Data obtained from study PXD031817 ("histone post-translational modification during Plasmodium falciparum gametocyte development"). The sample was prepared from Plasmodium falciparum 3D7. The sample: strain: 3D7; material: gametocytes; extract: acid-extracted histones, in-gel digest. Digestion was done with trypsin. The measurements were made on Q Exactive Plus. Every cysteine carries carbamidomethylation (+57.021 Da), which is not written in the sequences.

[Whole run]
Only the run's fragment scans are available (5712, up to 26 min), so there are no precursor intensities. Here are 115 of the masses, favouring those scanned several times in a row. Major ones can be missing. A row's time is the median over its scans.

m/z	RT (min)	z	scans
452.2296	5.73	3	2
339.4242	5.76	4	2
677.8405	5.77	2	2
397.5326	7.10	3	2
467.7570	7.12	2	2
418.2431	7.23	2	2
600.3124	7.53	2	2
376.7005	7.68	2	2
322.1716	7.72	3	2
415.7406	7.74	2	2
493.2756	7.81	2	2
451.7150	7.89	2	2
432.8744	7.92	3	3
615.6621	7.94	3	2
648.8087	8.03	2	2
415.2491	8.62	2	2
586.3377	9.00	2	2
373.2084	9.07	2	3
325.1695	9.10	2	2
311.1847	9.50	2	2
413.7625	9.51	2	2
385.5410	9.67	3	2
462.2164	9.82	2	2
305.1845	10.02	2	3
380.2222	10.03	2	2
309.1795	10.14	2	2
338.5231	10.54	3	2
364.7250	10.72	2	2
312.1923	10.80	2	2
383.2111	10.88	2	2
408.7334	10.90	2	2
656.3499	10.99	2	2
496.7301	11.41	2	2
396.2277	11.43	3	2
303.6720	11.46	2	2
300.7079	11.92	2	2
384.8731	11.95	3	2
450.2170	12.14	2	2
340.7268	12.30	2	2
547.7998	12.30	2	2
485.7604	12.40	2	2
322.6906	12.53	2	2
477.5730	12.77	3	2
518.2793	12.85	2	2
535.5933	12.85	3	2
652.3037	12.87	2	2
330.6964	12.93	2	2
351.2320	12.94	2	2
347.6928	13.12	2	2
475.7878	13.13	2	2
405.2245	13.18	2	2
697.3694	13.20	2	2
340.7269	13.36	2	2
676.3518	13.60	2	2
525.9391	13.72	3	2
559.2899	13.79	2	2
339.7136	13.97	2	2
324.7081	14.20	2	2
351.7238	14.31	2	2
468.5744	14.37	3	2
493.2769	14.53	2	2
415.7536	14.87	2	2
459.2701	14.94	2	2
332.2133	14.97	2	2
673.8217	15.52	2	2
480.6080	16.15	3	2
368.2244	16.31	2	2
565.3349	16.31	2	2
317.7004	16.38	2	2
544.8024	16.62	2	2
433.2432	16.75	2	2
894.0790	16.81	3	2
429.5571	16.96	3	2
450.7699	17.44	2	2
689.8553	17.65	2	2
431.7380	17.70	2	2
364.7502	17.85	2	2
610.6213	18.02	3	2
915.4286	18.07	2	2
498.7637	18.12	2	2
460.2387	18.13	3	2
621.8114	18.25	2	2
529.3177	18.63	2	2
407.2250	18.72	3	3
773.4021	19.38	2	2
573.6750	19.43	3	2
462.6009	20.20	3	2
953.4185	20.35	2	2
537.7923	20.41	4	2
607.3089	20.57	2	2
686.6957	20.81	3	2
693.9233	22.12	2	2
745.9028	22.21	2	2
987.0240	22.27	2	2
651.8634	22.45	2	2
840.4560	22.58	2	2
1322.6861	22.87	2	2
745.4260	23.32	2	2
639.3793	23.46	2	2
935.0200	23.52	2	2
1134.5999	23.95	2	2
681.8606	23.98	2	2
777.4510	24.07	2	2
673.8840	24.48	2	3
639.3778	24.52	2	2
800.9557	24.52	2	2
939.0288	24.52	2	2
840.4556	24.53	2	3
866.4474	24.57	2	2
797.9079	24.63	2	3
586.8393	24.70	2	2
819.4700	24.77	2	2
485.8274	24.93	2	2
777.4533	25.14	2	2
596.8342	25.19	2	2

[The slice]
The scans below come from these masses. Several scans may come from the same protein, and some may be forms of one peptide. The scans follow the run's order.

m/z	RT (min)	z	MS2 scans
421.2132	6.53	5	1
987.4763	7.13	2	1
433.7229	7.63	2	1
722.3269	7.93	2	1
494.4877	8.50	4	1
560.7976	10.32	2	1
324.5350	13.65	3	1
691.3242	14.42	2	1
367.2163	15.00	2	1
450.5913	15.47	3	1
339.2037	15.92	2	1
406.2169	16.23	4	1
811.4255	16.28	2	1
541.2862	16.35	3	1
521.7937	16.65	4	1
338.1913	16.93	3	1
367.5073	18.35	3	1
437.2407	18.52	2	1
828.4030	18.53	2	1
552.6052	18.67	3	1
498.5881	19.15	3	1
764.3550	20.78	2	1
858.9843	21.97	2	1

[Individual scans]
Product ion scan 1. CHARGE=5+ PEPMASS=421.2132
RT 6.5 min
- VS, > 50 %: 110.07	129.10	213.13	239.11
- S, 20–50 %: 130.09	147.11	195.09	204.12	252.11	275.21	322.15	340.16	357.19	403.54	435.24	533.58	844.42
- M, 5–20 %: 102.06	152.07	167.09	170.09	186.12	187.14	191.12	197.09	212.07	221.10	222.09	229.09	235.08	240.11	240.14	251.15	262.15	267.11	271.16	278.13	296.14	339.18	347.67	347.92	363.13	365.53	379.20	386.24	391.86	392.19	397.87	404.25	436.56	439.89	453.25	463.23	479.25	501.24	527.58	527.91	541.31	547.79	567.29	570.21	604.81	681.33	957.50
Peptide call: THTINNNVNHLSSEHEKK - 99%
Labelled peaks:
- y1, 147.11
- y2, 275.21
- y3, 404.25
- y4, 541.31
- y4++, 271.16
- y6++, 379.20
- y7, 844.42
- y8, 957.50
- y8++, 479.25
- y9++, 547.79
- y9+++, 365.53
- y10++, 604.81
- y10+++, 403.54
- y11+++, 436.56
- b2, 239.11
- b3, 340.16
- b4, 453.25
- b5, 567.29
- b6, 681.33
- y1-H2O, 129.10
- y1-NH3, 130.09
- y3-H2O, 386.24
- y4-H2O++, 262.15
- b2-H2O, 221.10
- b3-H2O, 322.15
- b4-H2O, 435.24
- internal-NN, 229.09
- internal-HL, 251.15
- internal-NH, 252.11
- internal-EH, 267.11
- imm(E), 102.06
- imm(H), 110.07

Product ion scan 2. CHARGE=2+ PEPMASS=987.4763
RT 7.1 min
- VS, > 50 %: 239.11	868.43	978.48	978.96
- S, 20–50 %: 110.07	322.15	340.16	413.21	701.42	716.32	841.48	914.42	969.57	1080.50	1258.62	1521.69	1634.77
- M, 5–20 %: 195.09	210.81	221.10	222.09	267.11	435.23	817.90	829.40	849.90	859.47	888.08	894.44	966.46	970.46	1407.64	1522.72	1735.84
Relative to scan 1, the neutral mass is about 128.09 Da lighter. The peaks in common include scan 1's b2 and b3. Shifted by that mass: that scan's y4 to 413.21 (y3 here), y7 to 716.32 (y6 here), y8 to 829.40 (y7 here).
Peptide call: THTINNNVNHLSSEHEK - 99%
Labelled peaks:
- y3, 413.21
- y6, 716.32
- y7, 829.40
- y8, 966.46
- y9, 1080.50
- y12, 1407.64
- y13, 1521.69
- y14, 1634.77
- y14++, 817.90
- y15, 1735.84
- y15++, 868.43
- b2, 239.11
- b3, 340.16
- b8, 894.44
- b11, 1258.62
- b15++, 849.90
- b16++, 914.42
- b2-H2O, 221.10
- b3-H2O, 322.15
- b4-H2O, 435.23
- prec-H2O++, 978.48
- prec-NH3++, 978.96
- internal-EH, 267.11
- imm(H), 110.07

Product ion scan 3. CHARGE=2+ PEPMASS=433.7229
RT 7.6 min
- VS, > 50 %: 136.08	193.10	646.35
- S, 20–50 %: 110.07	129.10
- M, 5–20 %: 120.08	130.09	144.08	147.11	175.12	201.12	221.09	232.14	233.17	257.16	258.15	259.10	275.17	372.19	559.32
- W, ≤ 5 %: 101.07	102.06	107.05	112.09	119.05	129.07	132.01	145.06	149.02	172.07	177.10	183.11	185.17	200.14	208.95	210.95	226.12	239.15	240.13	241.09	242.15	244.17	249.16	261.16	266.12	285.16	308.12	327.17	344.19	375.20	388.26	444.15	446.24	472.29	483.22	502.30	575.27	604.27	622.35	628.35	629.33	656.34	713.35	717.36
Peptide call: GYSGNIQK - 99%
Labelled peaks:
- y1, 147.11
- y2, 275.17
- y3, 388.26
- y4, 502.30
- y5, 559.32
- y6, 646.35
- b2, 221.09
- b3, 308.12
- y1-H2O, 129.10
- y1-NH3, 130.09
- y2-H2O, 257.16
- y2-NH3, 258.15
- y6-H2O, 628.35
- y6-NH3, 629.33
- a2, 193.10
- internal-GN-CO, 144.08
- internal-SG, 145.06
- internal-GN, 172.07
- internal-SGN-H2O, 241.09
- internal-IQ, 242.15
- internal-SGN, 259.10
- internal-GNI, 285.16
- internal-SGNI, 372.19
- imm(Q), 101.07
- imm(Y), 136.08

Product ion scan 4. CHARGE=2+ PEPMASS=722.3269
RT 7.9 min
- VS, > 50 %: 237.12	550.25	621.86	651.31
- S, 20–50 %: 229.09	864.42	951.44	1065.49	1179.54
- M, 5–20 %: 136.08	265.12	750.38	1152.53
Peptide call: TYNNSNVTSSSNR - 99%
Labelled peaks:
- y5, 550.25
- y6, 651.31
- y7, 750.38
- y8, 864.42
- y9, 951.44
- y10, 1065.49
- y11, 1179.54
- b2, 265.12
- a2, 237.12
- internal-NN, 229.09
- imm(Y), 136.08

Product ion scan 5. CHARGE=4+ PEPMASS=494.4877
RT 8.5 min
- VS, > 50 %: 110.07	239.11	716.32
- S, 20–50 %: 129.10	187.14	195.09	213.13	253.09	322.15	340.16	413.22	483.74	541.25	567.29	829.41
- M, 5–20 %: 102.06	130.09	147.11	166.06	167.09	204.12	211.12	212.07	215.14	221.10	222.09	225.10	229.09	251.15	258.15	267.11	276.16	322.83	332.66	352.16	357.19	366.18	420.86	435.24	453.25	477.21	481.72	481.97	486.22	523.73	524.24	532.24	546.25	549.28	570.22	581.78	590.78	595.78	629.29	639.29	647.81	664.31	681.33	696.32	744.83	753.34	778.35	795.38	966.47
Compared with scan 2, this peptide measures about 0.98 Da heavier. Shared peaks include scan 2's b2, b3, y3, y6, y7 and y8.
Peptide call: THTINNNVN[Deamidated]HLSSEHEK - 99%
Labelled peaks:
- y1, 147.11
- y2, 276.16
- y3, 413.22
- y5, 629.29
- y6, 716.32
- y7, 829.41
- y8, 966.47
- y8++, 483.74
- y8+++, 322.83
- y9++, 541.25
- y10++, 590.78
- y11++, 647.81
- b2, 239.11
- b3, 340.16
- b5, 567.29
- b6, 681.33
- b7, 795.38
- y1-H2O, 129.10
- y1-NH3, 130.09
- y2-H2O, 258.15
- y4-H2O, 524.24
- y9-H2O++, 532.24
- y10-H2O++, 581.78
- y11-NH3++, 639.29
- y12-NH3++, 696.32
- y13-NH3++, 753.34
- b2-H2O, 221.10
- b3-H2O, 322.15
- b4-H2O, 435.24
- b5-H2O, 549.28
- b6-NH3, 664.31
- b6-NH3++, 332.66
- b7-NH3, 778.35
- a2, 211.12
- internal-TI-CO, 187.14
- internal-TI, 215.14
- internal-N[Deamidated]H-CO, 225.10
- internal-NN, 229.09
- internal-HL, 251.15
- internal-N[Deamidated]H, 253.09
- internal-EH, 267.11
- internal-VN[Deamidated]H, 352.16
- internal-N[Deamidated]HL, 366.18
- imm(E), 102.06
- imm(H), 110.07

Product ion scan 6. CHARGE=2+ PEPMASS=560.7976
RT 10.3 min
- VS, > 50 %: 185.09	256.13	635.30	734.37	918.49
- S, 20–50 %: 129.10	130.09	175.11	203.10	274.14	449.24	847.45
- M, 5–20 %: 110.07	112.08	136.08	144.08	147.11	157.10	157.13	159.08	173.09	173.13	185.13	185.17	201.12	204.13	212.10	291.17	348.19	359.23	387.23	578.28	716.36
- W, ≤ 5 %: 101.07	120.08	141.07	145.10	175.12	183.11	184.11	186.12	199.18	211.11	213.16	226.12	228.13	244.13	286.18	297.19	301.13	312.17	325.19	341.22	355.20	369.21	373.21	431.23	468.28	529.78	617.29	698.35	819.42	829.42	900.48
Peptide call: TTAIVGETGSGK - 99%
Labelled peaks:
- y1, 147.11
- y2, 204.13
- y3, 291.17
- y4, 348.19
- y5, 449.24
- y6, 578.28
- y7, 635.30
- y8, 734.37
- y9, 847.45
- y10, 918.49
- b2, 203.10
- b3, 274.14
- b4, 387.23
- y1-H2O, 129.10
- y1-NH3, 130.09
- y2-H2O, 186.12
- y5-H2O, 431.23
- y7-H2O, 617.29
- y8-H2O, 716.36
- y10-H2O, 900.48
- b2-H2O, 185.09
- b3-H2O, 256.13
- b4-H2O, 369.21
- b5-H2O, 468.28
- a2, 175.11
- a4, 359.23
- internal-TG-H2O, 141.07
- internal-TA-CO, 145.10
- internal-VG, 157.10
- internal-AI-CO, 157.13
- internal-TG, 159.08
- internal-TA, 173.09
- internal-AI, 185.13
- internal-IV-CO, 185.17
- internal-IV, 213.16
- internal-TAI, 286.18
- internal-AIVG, 341.22

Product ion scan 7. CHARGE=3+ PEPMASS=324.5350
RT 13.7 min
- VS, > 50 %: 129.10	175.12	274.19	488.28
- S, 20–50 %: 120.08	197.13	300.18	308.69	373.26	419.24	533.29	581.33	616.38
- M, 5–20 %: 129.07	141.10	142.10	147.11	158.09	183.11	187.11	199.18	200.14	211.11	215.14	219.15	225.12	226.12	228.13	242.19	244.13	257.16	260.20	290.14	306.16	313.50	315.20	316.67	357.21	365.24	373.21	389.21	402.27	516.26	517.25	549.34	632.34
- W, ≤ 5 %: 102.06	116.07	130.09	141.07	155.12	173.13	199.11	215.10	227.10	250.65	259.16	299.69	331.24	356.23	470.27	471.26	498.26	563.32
Peptide call: ELIKDVVR - 99%
Labelled peaks:
- y1, 175.12
- y2, 274.19
- y3, 373.26
- y4, 488.28
- y5, 616.38
- y5++, 308.69
- y6++, 365.24
- y1-NH3, 158.09
- y2-NH3, 257.16
- y3-NH3, 356.23
- y4-H2O, 470.27
- y4-NH3, 471.26
- y5-H2O++, 299.69
- b2-H2O, 225.12
- b5-H2O, 581.33
- a1, 102.06
- a2, 215.14
- internal-DV-CO, 187.11
- internal-DV, 215.10
- internal-IK, 242.19
- internal-KD, 244.13
- internal-IKD, 357.21

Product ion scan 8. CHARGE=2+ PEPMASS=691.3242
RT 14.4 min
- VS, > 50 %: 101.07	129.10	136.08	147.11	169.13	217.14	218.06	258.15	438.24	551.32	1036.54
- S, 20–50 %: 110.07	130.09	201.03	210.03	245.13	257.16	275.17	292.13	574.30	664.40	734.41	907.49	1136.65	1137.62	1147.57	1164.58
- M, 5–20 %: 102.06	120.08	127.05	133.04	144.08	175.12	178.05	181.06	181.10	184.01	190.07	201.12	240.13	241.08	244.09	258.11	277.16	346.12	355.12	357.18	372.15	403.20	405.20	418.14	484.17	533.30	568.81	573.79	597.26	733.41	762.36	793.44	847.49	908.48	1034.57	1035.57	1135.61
Peptide call: GCQENEILYQK - 99%
Labelled peaks:
- y1, 147.11
- y2, 275.17
- y3, 438.24
- y4, 551.32
- y5, 664.40
- y6, 793.44
- y7, 907.49
- y8, 1036.54
- y9, 1164.58
- b2, 218.06
- b3, 346.12
- y1-H2O, 129.10
- y1-NH3, 130.09
- y2-H2O, 257.16
- y2-NH3, 258.15
- y9-NH3, 1147.57
- y9-H2O++, 573.79
- y9-NH3++, 574.30
- a2, 190.07
- internal-EN, 244.09
- internal-QE, 258.11
- internal-LY, 277.16
- internal-YQ, 292.13
- internal-NEI, 357.18
- internal-QEN, 372.15
- internal-CQE, 418.14
- imm(Q), 101.07
- imm(E), 102.06
- imm(C(cam)), 133.04
- imm(Y), 136.08

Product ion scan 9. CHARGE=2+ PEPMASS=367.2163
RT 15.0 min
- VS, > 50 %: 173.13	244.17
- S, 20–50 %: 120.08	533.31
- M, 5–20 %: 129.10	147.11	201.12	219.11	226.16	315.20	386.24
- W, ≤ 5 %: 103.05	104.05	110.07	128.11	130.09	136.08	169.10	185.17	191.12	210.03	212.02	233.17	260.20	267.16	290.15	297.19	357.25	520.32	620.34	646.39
Peptide call: SLFAAPK - 99%
Labelled peaks:
- y1, 147.11
- y2, 244.17
- y3, 315.20
- y4, 386.24
- y5, 533.31
- y5++, 267.16
- y6, 646.39
- b2, 201.12
- y1-H2O, 129.10
- y1-NH3, 130.09
- y2-H2O, 226.16
- y3-H2O, 297.19
- a2, 173.13
- internal-AP, 169.10
- internal-FA-CO, 191.12
- internal-FA, 219.11
- internal-FAA, 290.15
- imm(F), 120.08

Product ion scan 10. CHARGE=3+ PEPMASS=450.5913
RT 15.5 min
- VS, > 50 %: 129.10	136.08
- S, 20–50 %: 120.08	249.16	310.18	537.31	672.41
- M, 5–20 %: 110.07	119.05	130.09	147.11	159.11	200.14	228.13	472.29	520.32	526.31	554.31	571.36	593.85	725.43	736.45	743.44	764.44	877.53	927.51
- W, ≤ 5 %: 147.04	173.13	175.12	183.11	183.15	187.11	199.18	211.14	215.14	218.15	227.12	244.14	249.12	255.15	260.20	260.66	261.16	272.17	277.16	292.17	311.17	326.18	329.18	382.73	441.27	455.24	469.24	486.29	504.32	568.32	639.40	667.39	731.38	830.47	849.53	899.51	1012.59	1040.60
Peptide call: YISRPNVPIYK - 99%
Labelled peaks:
- y1, 147.11
- y2, 310.18
- y4, 520.32
- y4++, 260.66
- y7, 830.47
- y9++, 537.31
- y10++, 593.85
- b2, 277.16
- b6, 731.38
- b8, 927.51
- b9, 1040.60
- y1-H2O, 129.10
- y1-NH3, 130.09
- y2-H2O, 292.17
- a2, 249.16
- a8, 899.51
- a9, 1012.59
- internal-PI-CO, 183.15
- internal-PI, 211.14
- internal-SR, 244.14
- internal-PNV, 311.17
- internal-SRPN, 455.24
- imm(Y), 136.08

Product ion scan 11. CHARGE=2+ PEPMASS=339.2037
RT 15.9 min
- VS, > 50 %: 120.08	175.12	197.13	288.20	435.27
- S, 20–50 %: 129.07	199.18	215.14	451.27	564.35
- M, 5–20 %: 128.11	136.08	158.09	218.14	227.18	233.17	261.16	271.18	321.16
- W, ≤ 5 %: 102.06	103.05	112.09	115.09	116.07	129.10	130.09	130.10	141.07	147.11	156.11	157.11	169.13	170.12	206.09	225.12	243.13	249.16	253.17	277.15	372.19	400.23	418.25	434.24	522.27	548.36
Peptide call: none found

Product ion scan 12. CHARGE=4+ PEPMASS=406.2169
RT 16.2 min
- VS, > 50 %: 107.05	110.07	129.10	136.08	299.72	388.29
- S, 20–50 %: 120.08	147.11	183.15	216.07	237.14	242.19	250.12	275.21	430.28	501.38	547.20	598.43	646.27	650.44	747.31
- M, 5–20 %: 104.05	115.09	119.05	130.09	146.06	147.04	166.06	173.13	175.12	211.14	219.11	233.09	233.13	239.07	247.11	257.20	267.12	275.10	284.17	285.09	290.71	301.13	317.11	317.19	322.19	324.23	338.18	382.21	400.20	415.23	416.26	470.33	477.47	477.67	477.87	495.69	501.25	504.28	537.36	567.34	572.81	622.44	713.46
Peptide call: NYTVHYMDPIIKK - 99%
Labelled peaks:
- y1, 147.11
- y2, 275.21
- y3, 388.29
- y4, 501.38
- y5, 598.43
- y5++, 299.72
- y6, 713.46
- y8++, 504.28
- y9++, 572.81
- y9+++, 382.21
- y10+++, 415.23
- y1-H2O, 129.10
- y1-NH3, 130.09
- y2-H2O, 257.20
- a2, 250.12
- internal-PI-CO, 183.15
- internal-PI, 211.14
- internal-VH, 237.14
- internal-IK, 242.19
- internal-HY, 301.13
- internal-PII, 324.23
- internal-TVH, 338.18
- internal-VHY, 400.20
- internal-HYMD, 547.20
- imm(M), 104.05
- imm(H), 110.07
- imm(Y), 136.08
Likely interfering peptide: VRLPALHIAAR (3+, m/z 406.26): y1 175.12, y3 317.19, y4 430.28, y5 567.34, b6 650.44

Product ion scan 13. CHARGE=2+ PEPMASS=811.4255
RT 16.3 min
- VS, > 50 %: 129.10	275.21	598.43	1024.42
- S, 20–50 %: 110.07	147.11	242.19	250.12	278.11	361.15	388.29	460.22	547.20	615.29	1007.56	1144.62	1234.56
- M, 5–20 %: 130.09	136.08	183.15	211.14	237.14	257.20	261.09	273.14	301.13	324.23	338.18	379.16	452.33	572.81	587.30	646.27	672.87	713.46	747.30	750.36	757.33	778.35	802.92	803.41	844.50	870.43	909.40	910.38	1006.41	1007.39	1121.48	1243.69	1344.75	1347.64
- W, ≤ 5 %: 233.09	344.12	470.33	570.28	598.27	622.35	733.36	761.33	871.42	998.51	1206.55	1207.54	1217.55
The same neutral mass as scan 12, at another charge and at about the same time. Shared peaks include scan 12's y1, y2, y3, y5, y6 and y9++.
Peptide call: NYTVHYMDPIIKK - 99%
Labelled peaks:
- y1, 147.11
- y2, 275.21
- y3, 388.29
- y5, 598.43
- y6, 713.46
- y7, 844.50
- y8, 1007.56
- y9, 1144.62
- y9++, 572.81
- y10, 1243.69
- y10++, 622.35
- y11, 1344.75
- y11++, 672.87
- b2, 278.11
- b3, 379.16
- b5, 615.29
- b6, 778.35
- b7, 909.40
- b8, 1024.42
- b9, 1121.48
- b10, 1234.56
- b11, 1347.64
- y1-H2O, 129.10
- y1-NH3, 130.09
- y2-H2O, 257.20
- b2-NH3, 261.09
- b3-H2O, 361.15
- b4-H2O, 460.22
- b5-NH3, 598.27
- b6-NH3, 761.33
- b8-H2O, 1006.41
- b8-NH3, 1007.39
- a2, 250.12
- a5, 587.30
- a6, 750.36
- internal-PI-CO, 183.15
- internal-PI, 211.14
- internal-VH, 237.14
- internal-IK, 242.19
- internal-HY-CO, 273.14
- internal-HY, 301.13
- internal-PII, 324.23
- internal-TVH, 338.18
- internal-PIIK, 452.33
- internal-HYMD, 547.20
- imm(H), 110.07
- imm(Y), 136.08

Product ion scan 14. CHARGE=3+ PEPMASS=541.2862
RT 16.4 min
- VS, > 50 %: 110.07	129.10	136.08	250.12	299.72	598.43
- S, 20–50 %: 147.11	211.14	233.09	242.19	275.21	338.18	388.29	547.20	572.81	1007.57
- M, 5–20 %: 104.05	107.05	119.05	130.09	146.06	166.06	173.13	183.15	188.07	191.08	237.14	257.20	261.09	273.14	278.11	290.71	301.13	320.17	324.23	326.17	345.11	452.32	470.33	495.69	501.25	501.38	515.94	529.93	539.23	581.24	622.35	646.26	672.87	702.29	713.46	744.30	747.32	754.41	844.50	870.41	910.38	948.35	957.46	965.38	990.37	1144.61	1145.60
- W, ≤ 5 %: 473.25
Same neutral mass as scan 13, in a different charge state and at about the same time. The peaks in common include that scan's y5, y6, y7, y8, y9, y9++, y10++ and y11++.
Peptide call: NYTVHYMDPIIKK - 99%
Labelled peaks:
- y1, 147.11
- y2, 275.21
- y3, 388.29
- y4, 501.38
- y5, 598.43
- y5++, 299.72
- y6, 713.46
- y7, 844.50
- y8, 1007.57
- y9, 1144.61
- y9++, 572.81
- y10++, 622.35
- y11++, 672.87
- y12++, 754.41
- b2, 278.11
- y1-H2O, 129.10
- y1-NH3, 130.09
- y2-H2O, 257.20
- b2-NH3, 261.09
- a2, 250.12
- internal-PI-CO, 183.15
- internal-PI, 211.14
- internal-VH, 237.14
- internal-IK, 242.19
- internal-HY-CO, 273.14
- internal-HY, 301.13
- internal-TVH-H2O, 320.17
- internal-PII, 324.23
- internal-DPI, 326.17
- internal-TVH, 338.18
- internal-PIIK, 452.32
- internal-YTVH, 501.25
- internal-HYMD, 547.20
- imm(M), 104.05
- imm(H), 110.07
- imm(Y), 136.08

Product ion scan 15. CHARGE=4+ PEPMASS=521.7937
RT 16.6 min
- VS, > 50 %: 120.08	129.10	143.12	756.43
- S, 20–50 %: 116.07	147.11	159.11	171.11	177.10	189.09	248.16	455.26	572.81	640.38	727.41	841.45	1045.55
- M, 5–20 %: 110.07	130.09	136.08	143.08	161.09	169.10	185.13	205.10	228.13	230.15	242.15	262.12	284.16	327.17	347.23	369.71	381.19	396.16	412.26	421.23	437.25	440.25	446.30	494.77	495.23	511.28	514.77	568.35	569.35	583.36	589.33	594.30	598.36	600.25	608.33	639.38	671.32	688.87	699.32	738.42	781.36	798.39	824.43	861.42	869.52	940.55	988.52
Peptide call: STIKPATGIAVGFNSGHVVTK - 99%
Labelled peaks:
- y1, 147.11
- y2, 248.16
- y4, 446.30
- y5, 583.36
- y6, 640.38
- y7, 727.41
- y8, 841.45
- y9, 988.52
- y9++, 494.77
- y10, 1045.55
- y11++, 572.81
- y12++, 608.33
- b2, 189.09
- b6, 598.36
- b8, 756.43
- b9, 869.52
- b10, 940.55
- y1-H2O, 129.10
- y1-NH3, 130.09
- y2-H2O, 230.15
- y2-NH3++, 116.07
- y8-NH3, 824.43
- y10-NH3++, 514.77
- b3-H2O, 284.16
- b4-H2O, 412.26
- b8-H2O, 738.42
- b8-H2O++, 369.71
- a2, 161.09
- internal-GI-CO, 143.12
- internal-PA, 169.10
- internal-GI, 171.11
- internal-GF-CO, 177.10
- internal-IA, 185.13
- internal-GF, 205.10
- internal-AVG, 228.13
- internal-GIA, 242.15
- internal-FN, 262.12
- internal-PATG, 327.17
- internal-SGHV, 381.19
- internal-NSGH, 396.16
- internal-HVVT, 437.25
- internal-PATGI, 440.25
- imm(H), 110.07
- imm(F), 120.08

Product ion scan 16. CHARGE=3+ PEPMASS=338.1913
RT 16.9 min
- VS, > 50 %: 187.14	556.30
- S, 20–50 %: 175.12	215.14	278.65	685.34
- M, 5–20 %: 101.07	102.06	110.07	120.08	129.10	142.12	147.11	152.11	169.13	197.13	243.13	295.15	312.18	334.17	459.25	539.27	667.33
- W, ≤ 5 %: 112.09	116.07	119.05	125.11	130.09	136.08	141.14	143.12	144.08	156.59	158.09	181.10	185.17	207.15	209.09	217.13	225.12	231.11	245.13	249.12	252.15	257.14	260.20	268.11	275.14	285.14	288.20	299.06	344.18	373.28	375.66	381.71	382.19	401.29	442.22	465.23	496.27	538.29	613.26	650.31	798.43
Peptide call: LTLEPFHR - 99%
Labelled peaks:
- y1, 175.12
- y2, 312.18
- y2++, 156.59
- y3, 459.25
- y4, 556.30
- y4++, 278.65
- y5, 685.34
- y6, 798.43
- b2, 215.14
- y1-NH3, 158.09
- y2-NH3, 295.15
- y3-NH3, 442.22
- y4-H2O, 538.29
- y4-NH3, 539.27
- y5-H2O, 667.33
- y5-H2O++, 334.17
- b2-H2O, 197.13
- a2, 187.14
- internal-PF-CO, 217.13
- internal-LE-H2O, 225.12
- internal-LE, 243.13
- internal-PF, 245.13
- internal-FH-CO, 257.14
- internal-FH, 285.14
- internal-TLE, 344.18
- internal-PFH, 382.19
- imm(E), 102.06
- imm(H), 110.07
- imm(R-NH3), 112.09
- imm(F), 120.08

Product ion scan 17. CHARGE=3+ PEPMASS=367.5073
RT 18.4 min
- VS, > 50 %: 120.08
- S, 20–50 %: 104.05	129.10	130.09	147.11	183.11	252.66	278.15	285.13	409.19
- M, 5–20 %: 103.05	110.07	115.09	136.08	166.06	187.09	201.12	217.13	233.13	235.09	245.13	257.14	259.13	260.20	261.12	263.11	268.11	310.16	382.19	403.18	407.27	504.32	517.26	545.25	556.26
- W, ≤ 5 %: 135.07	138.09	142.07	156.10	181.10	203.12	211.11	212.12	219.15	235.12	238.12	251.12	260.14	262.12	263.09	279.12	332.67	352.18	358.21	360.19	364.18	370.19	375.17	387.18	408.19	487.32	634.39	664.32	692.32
Peptide call: FHPYFMMK - 99%
Labelled peaks:
- y1, 147.11
- y2, 278.15
- y3, 409.19
- y4, 556.26
- b2, 285.13
- b3, 382.19
- b4, 545.25
- b5, 692.32
- y1-H2O, 129.10
- y1-NH3, 130.09
- y2-H2O, 260.14
- y2-NH3, 261.12
- b3-H2O, 364.18
- b6-H2O++, 403.18
- a2, 257.14
- a4, 517.26
- a5, 664.32
- internal-MM-CO, 235.09
- internal-HP, 235.12
- internal-FM-CO, 251.12
- internal-MM, 263.09
- internal-FM, 279.12
- internal-PYF, 408.19
- imm(M), 104.05
- imm(H), 110.07
- imm(F), 120.08
- imm(Y), 136.08

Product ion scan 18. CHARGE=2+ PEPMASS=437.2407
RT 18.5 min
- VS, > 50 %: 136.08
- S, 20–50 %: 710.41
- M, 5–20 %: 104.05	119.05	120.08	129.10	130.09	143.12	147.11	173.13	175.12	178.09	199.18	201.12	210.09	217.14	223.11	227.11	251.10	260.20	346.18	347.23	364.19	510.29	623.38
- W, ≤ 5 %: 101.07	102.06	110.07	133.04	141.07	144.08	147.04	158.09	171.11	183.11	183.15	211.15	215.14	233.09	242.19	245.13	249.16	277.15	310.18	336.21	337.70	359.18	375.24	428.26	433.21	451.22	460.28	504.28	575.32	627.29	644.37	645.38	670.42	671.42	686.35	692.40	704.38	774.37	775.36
Peptide call: YSLYSLK - 95%
Labelled peaks:
- y1, 147.11
- y2, 260.20
- y3, 347.23
- y4, 510.29
- y5, 623.38
- y6, 710.41
- b2, 251.10
- b3, 364.19
- y1-H2O, 129.10
- y1-NH3, 130.09
- y2-H2O, 242.19
- y6-H2O, 692.40
- b2-H2O, 233.09
- b3-H2O, 346.18
- a2, 223.11
- internal-SL-CO, 173.13
- internal-SL-H2O, 183.11
- internal-SL, 201.12
- internal-LY-CO, 249.16
- internal-LY, 277.15
- internal-SLYS, 451.22
- imm(Y), 136.08

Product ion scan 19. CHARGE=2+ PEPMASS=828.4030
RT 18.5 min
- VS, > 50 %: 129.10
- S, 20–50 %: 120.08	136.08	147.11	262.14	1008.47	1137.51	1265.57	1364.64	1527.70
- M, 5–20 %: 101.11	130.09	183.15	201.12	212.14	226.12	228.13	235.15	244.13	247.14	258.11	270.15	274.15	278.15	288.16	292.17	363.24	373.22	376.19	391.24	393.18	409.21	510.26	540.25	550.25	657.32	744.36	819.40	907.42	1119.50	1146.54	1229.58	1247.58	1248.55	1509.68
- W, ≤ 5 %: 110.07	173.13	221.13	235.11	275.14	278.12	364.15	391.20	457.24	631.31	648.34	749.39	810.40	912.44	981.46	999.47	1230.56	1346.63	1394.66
Peptide call: KYVQETYSFTFDK - 99%
Labelled peaks:
- y1, 147.11
- y2, 262.14
- y3, 409.21
- y4, 510.26
- y5, 657.32
- y6, 744.36
- y7, 907.42
- y8, 1008.47
- y9, 1137.51
- y10, 1265.57
- y11, 1364.64
- y12, 1527.70
- b2, 292.17
- b3, 391.24
- b5, 648.34
- b6, 749.39
- b7, 912.44
- b8, 999.47
- b9, 1146.54
- b10, 1247.58
- b11, 1394.66
- b12, 1509.68
- y1-H2O, 129.10
- y1-NH3, 130.09
- y2-H2O, 244.13
- y3-H2O, 391.20
- y9-H2O, 1119.50
- y10-NH3, 1248.55
- y11-H2O, 1346.63
- b2-H2O, 274.15
- b2-NH3, 275.14
- b3-H2O, 373.22
- b5-NH3, 631.31
- b8-H2O, 981.46
- b10-H2O, 1229.58
- b10-NH3, 1230.56
- a1, 101.11
- a3, 363.24
- prec-H2O++, 819.40
- internal-VQ, 228.13
- internal-SF, 235.11
- internal-QE, 258.11
- internal-TFD, 364.15
- imm(F), 120.08
- imm(Y), 136.08

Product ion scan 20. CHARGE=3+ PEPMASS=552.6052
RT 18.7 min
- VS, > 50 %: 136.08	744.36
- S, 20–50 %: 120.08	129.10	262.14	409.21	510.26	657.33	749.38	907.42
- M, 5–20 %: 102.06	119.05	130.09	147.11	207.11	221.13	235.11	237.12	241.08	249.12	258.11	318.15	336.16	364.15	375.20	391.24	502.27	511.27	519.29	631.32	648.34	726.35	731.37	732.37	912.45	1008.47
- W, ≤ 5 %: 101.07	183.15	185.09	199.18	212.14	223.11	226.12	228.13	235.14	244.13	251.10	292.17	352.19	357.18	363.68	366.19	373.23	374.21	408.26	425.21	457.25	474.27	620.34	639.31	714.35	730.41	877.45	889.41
The same neutral mass as scan 19, in a different charge state and at about the same time. The peaks in common include scan 19's y1, y2, y3, y4, y5, y6, y7 and y8.
Peptide call: KYVQETYSFTFDK - 99%
Labelled peaks:
- y1, 147.11
- y2, 262.14
- y3, 409.21
- y4, 510.26
- y5, 657.33
- y6, 744.36
- y7, 907.42
- y8, 1008.47
- b2, 292.17
- b3, 391.24
- b4, 519.29
- b5, 648.34
- b6, 749.38
- b6++, 375.20
- b7, 912.45
- y1-H2O, 129.10
- y1-NH3, 130.09
- y2-H2O, 244.13
- y5-H2O, 639.31
- y6-H2O, 726.35
- y6-H2O++, 363.68
- y7-H2O, 889.41
- b3-H2O, 373.23
- b3-NH3, 374.21
- b4-NH3, 502.27
- b6-H2O, 731.37
- b6-H2O++, 366.19
- a5, 620.34
- internal-SF-CO, 207.11
- internal-FT-CO, 221.13
- internal-YS-CO, 223.11
- internal-VQ, 228.13
- internal-SF, 235.11
- internal-FT, 249.12
- internal-YS, 251.10
- internal-QE, 258.11
- internal-SFT-H2O, 318.15
- internal-SFT, 336.16
- internal-VQE, 357.18
- internal-TFD, 364.15
- imm(Q), 101.07
- imm(E), 102.06
- imm(F), 120.08
- imm(Y), 136.08

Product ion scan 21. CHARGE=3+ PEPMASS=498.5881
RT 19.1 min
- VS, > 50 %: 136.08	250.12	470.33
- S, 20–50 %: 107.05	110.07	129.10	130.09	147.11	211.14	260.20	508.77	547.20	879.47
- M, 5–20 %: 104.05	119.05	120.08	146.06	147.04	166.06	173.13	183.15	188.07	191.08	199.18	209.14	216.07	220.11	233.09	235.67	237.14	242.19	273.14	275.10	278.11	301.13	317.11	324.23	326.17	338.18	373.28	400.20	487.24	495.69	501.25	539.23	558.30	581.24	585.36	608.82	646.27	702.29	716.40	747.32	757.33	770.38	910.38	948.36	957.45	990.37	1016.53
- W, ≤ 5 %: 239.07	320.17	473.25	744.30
Against scan 13, the neutral mass is about 128.09 Da lighter. Shared peaks include that scan's b2 and y1. Shifted by that mass: that scan's y3 to 260.20 (y2 here), y5 to 470.33 (y4 here), y6 to 585.36 (y5 here), y7 to 716.40 (y6 here), y8 to 879.47 (y7 here).
Peptide call: NYTVHYMDPIIK - 99%
Labelled peaks:
- y1, 147.11
- y2, 260.20
- y3, 373.28
- y4, 470.33
- y4++, 235.67
- y5, 585.36
- y6, 716.40
- y7, 879.47
- y8, 1016.53
- y8++, 508.77
- y9++, 558.30
- y10++, 608.82
- b2, 278.11
- y1-H2O, 129.10
- y1-NH3, 130.09
- y2-H2O, 242.19
- a2, 250.12
- internal-PI-CO, 183.15
- internal-VH-CO, 209.14
- internal-PI, 211.14
- internal-VH, 237.14
- internal-HY-CO, 273.14
- internal-HY, 301.13
- internal-TVH-H2O, 320.17
- internal-PII, 324.23
- internal-DPI, 326.17
- internal-TVH, 338.18
- internal-VHY, 400.20
- internal-YTVH, 501.25
- internal-HYMD, 547.20
- imm(M), 104.05
- imm(H), 110.07
- imm(Y), 136.08

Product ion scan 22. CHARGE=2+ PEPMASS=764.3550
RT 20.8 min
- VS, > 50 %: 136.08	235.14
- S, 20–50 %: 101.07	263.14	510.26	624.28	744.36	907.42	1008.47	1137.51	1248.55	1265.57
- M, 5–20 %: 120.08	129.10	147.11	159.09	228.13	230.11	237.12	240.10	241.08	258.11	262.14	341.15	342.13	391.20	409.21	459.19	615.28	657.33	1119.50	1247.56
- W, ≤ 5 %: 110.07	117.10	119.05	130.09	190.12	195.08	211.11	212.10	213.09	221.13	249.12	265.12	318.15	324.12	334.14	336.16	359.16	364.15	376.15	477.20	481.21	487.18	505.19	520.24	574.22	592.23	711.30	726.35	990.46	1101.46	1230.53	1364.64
Relative to scan 19, the neutral mass is about 128.10 Da lighter. Shared peaks include scan 19's y4, y5, y6, y7, y8, y9, y10 and y11. Moved by the same mass: scan 19's b3 to 263.14 (b2 here), b5 to 520.24 (b4 here), b10 to 1119.50 (b9 here).
Peptide call: YVQETYSFTFDK - 99%
Labelled peaks:
- y1, 147.11
- y2, 262.14
- y3, 409.21
- y4, 510.26
- y5, 657.33
- y6, 744.36
- y7, 907.42
- y8, 1008.47
- y9, 1137.51
- y10, 1265.57
- y11, 1364.64
- b2, 263.14
- b3, 391.20
- b4, 520.24
- b9, 1119.50
- y1-H2O, 129.10
- y1-NH3, 130.09
- y6-H2O, 726.35
- y8-H2O, 990.46
- y10-H2O, 1247.56
- y10-H2O++, 624.28
- a2, 235.14
- internal-FT-CO, 221.13
- internal-VQ, 228.13
- internal-QE-CO, 230.11
- internal-TY-CO, 237.12
- internal-QE-H2O, 240.10
- internal-FT, 249.12
- internal-QE, 258.11
- internal-TY, 265.12
- internal-SFT-H2O, 318.15
- internal-SFT, 336.16
- internal-QET-H2O, 341.15
- internal-QET, 359.16
- internal-TFD, 364.15
- imm(Q), 101.07
- imm(F), 120.08
- imm(Y), 136.08

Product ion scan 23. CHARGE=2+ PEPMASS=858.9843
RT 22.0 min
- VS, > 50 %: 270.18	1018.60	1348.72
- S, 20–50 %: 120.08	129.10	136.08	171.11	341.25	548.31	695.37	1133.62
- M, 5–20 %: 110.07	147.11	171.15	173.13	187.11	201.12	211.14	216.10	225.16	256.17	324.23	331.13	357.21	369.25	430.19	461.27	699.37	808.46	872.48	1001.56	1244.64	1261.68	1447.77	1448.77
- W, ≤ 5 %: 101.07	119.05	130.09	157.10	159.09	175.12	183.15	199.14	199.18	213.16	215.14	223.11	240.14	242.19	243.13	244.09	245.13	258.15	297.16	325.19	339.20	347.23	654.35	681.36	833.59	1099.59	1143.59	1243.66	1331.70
Peptide call: IGVVSQDPLLFSNSIK - 99%
Labelled peaks:
- y1, 147.11
- y3, 347.23
- y4, 461.27
- y5, 548.31
- y6, 695.37
- y7, 808.46
- y9, 1018.60
- y10, 1133.62
- y11, 1261.68
- y12, 1348.72
- y13, 1447.77
- b2, 171.11
- b3, 270.18
- b4, 369.25
- b7, 699.37
- y1-H2O, 129.10
- y1-NH3, 130.09
- y9-NH3, 1001.56
- y11-H2O, 1243.66
- y11-NH3, 1244.64
- b7-H2O, 681.36
- a3, 242.19
- a4, 341.25
- internal-GV, 157.10
- internal-VV-CO, 171.15
- internal-SI-CO, 173.13
- internal-PL-CO, 183.15
- internal-VS, 187.11
- internal-VV, 199.14
- internal-SI, 201.12
- internal-PL, 211.14
- internal-SQ, 216.10
- internal-QD, 244.09
- internal-GVV, 256.17
- internal-PLL, 324.23
- internal-SQD, 331.13
- internal-VSQD, 430.19
- imm(Q), 101.07
- imm(F), 120.08
- y13 isotope, 1448.77

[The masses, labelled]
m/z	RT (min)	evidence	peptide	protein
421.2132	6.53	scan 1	THTINNNVNHLSSEHEKK	Uncharacterized protein (Q8IM52)
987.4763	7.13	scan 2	THTINNNVNHLSSEHEK	Uncharacterized protein (Q8IM52)
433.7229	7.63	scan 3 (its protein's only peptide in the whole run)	GYSGNIQK	VPS26 (rests on one peptide)
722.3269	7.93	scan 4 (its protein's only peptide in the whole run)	TYNNSNVTSSSNR	Plasmodium RESA N-terminal domain-containing protein (Q8IAK9) (rests on one peptide)
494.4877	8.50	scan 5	THTINNNVN[Deamidated]HLSSEHEK	Uncharacterized protein (Q8IM52)
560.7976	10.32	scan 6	TTAIVGETGSGK	PF3D7_0523000
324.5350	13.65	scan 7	ELIKDVVR	60S ribosomal protein L36 (Q8I713)
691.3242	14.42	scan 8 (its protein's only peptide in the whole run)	GCQENEILYQK	Uncharacterized protein (C6S3K8) (rests on one peptide)
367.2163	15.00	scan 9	SLFAAPK	Uncharacterized protein (Q8IM52)
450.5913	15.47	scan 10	YISRPNVPIYK	PF3D7_0523000
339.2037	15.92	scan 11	unknown	-
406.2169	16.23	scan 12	NYTVHYMDPIIKK	Uncharacterized protein (Q8IM52)
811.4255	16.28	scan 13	NYTVHYMDPIIKK	Uncharacterized protein (Q8IM52)
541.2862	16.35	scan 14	NYTVHYMDPIIKK	Uncharacterized protein (Q8IM52)
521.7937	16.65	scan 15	STIKPATGIAVGFNSGHVVTK	60S ribosomal protein L36 (Q8I713)
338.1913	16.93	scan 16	LTLEPFHR	rRNA 2'-O-methyltransferase fibrillarin (Q8IM23)
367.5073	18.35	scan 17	FHPYFMMK	Uncharacterized protein (Q8IM52)
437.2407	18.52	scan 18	YSLYSLK	PF3D7_0523000
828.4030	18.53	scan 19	KYVQETYSFTFDK	Uncharacterized protein (Q8IM52)
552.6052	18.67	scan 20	KYVQETYSFTFDK	Uncharacterized protein (Q8IM52)
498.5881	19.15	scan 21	NYTVHYMDPIIK	Uncharacterized protein (Q8IM52)
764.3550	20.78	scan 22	YVQETYSFTFDK	Uncharacterized protein (Q8IM52)
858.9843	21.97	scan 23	IGVVSQDPLLFSNSIK	PF3D7_0523000

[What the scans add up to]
- Scans 1, 2, 5, 9, 12, 13, 14, 17, 19, 20, 21 and 22: 8 peptides of Uncharacterized protein (PF3D7_1404200, Q8IM52). These scans cover residues 43-100 of its 111 residues.
- Scans 6, 10, 18 and 23: 4 peptides of Multidrug resistance protein 1 (PF3D7_0523000, Q7K6A5). These scans cover residues 457-472, 477-483, 1135-1145 and 1156-1167 of its 1419 residues.
- Scans 7 and 15: 2 peptides of 60S ribosomal protein L36 (PF3D7_1109900, Q8I713). These scans cover residues 5-25 and 42-49 of its 112 residues.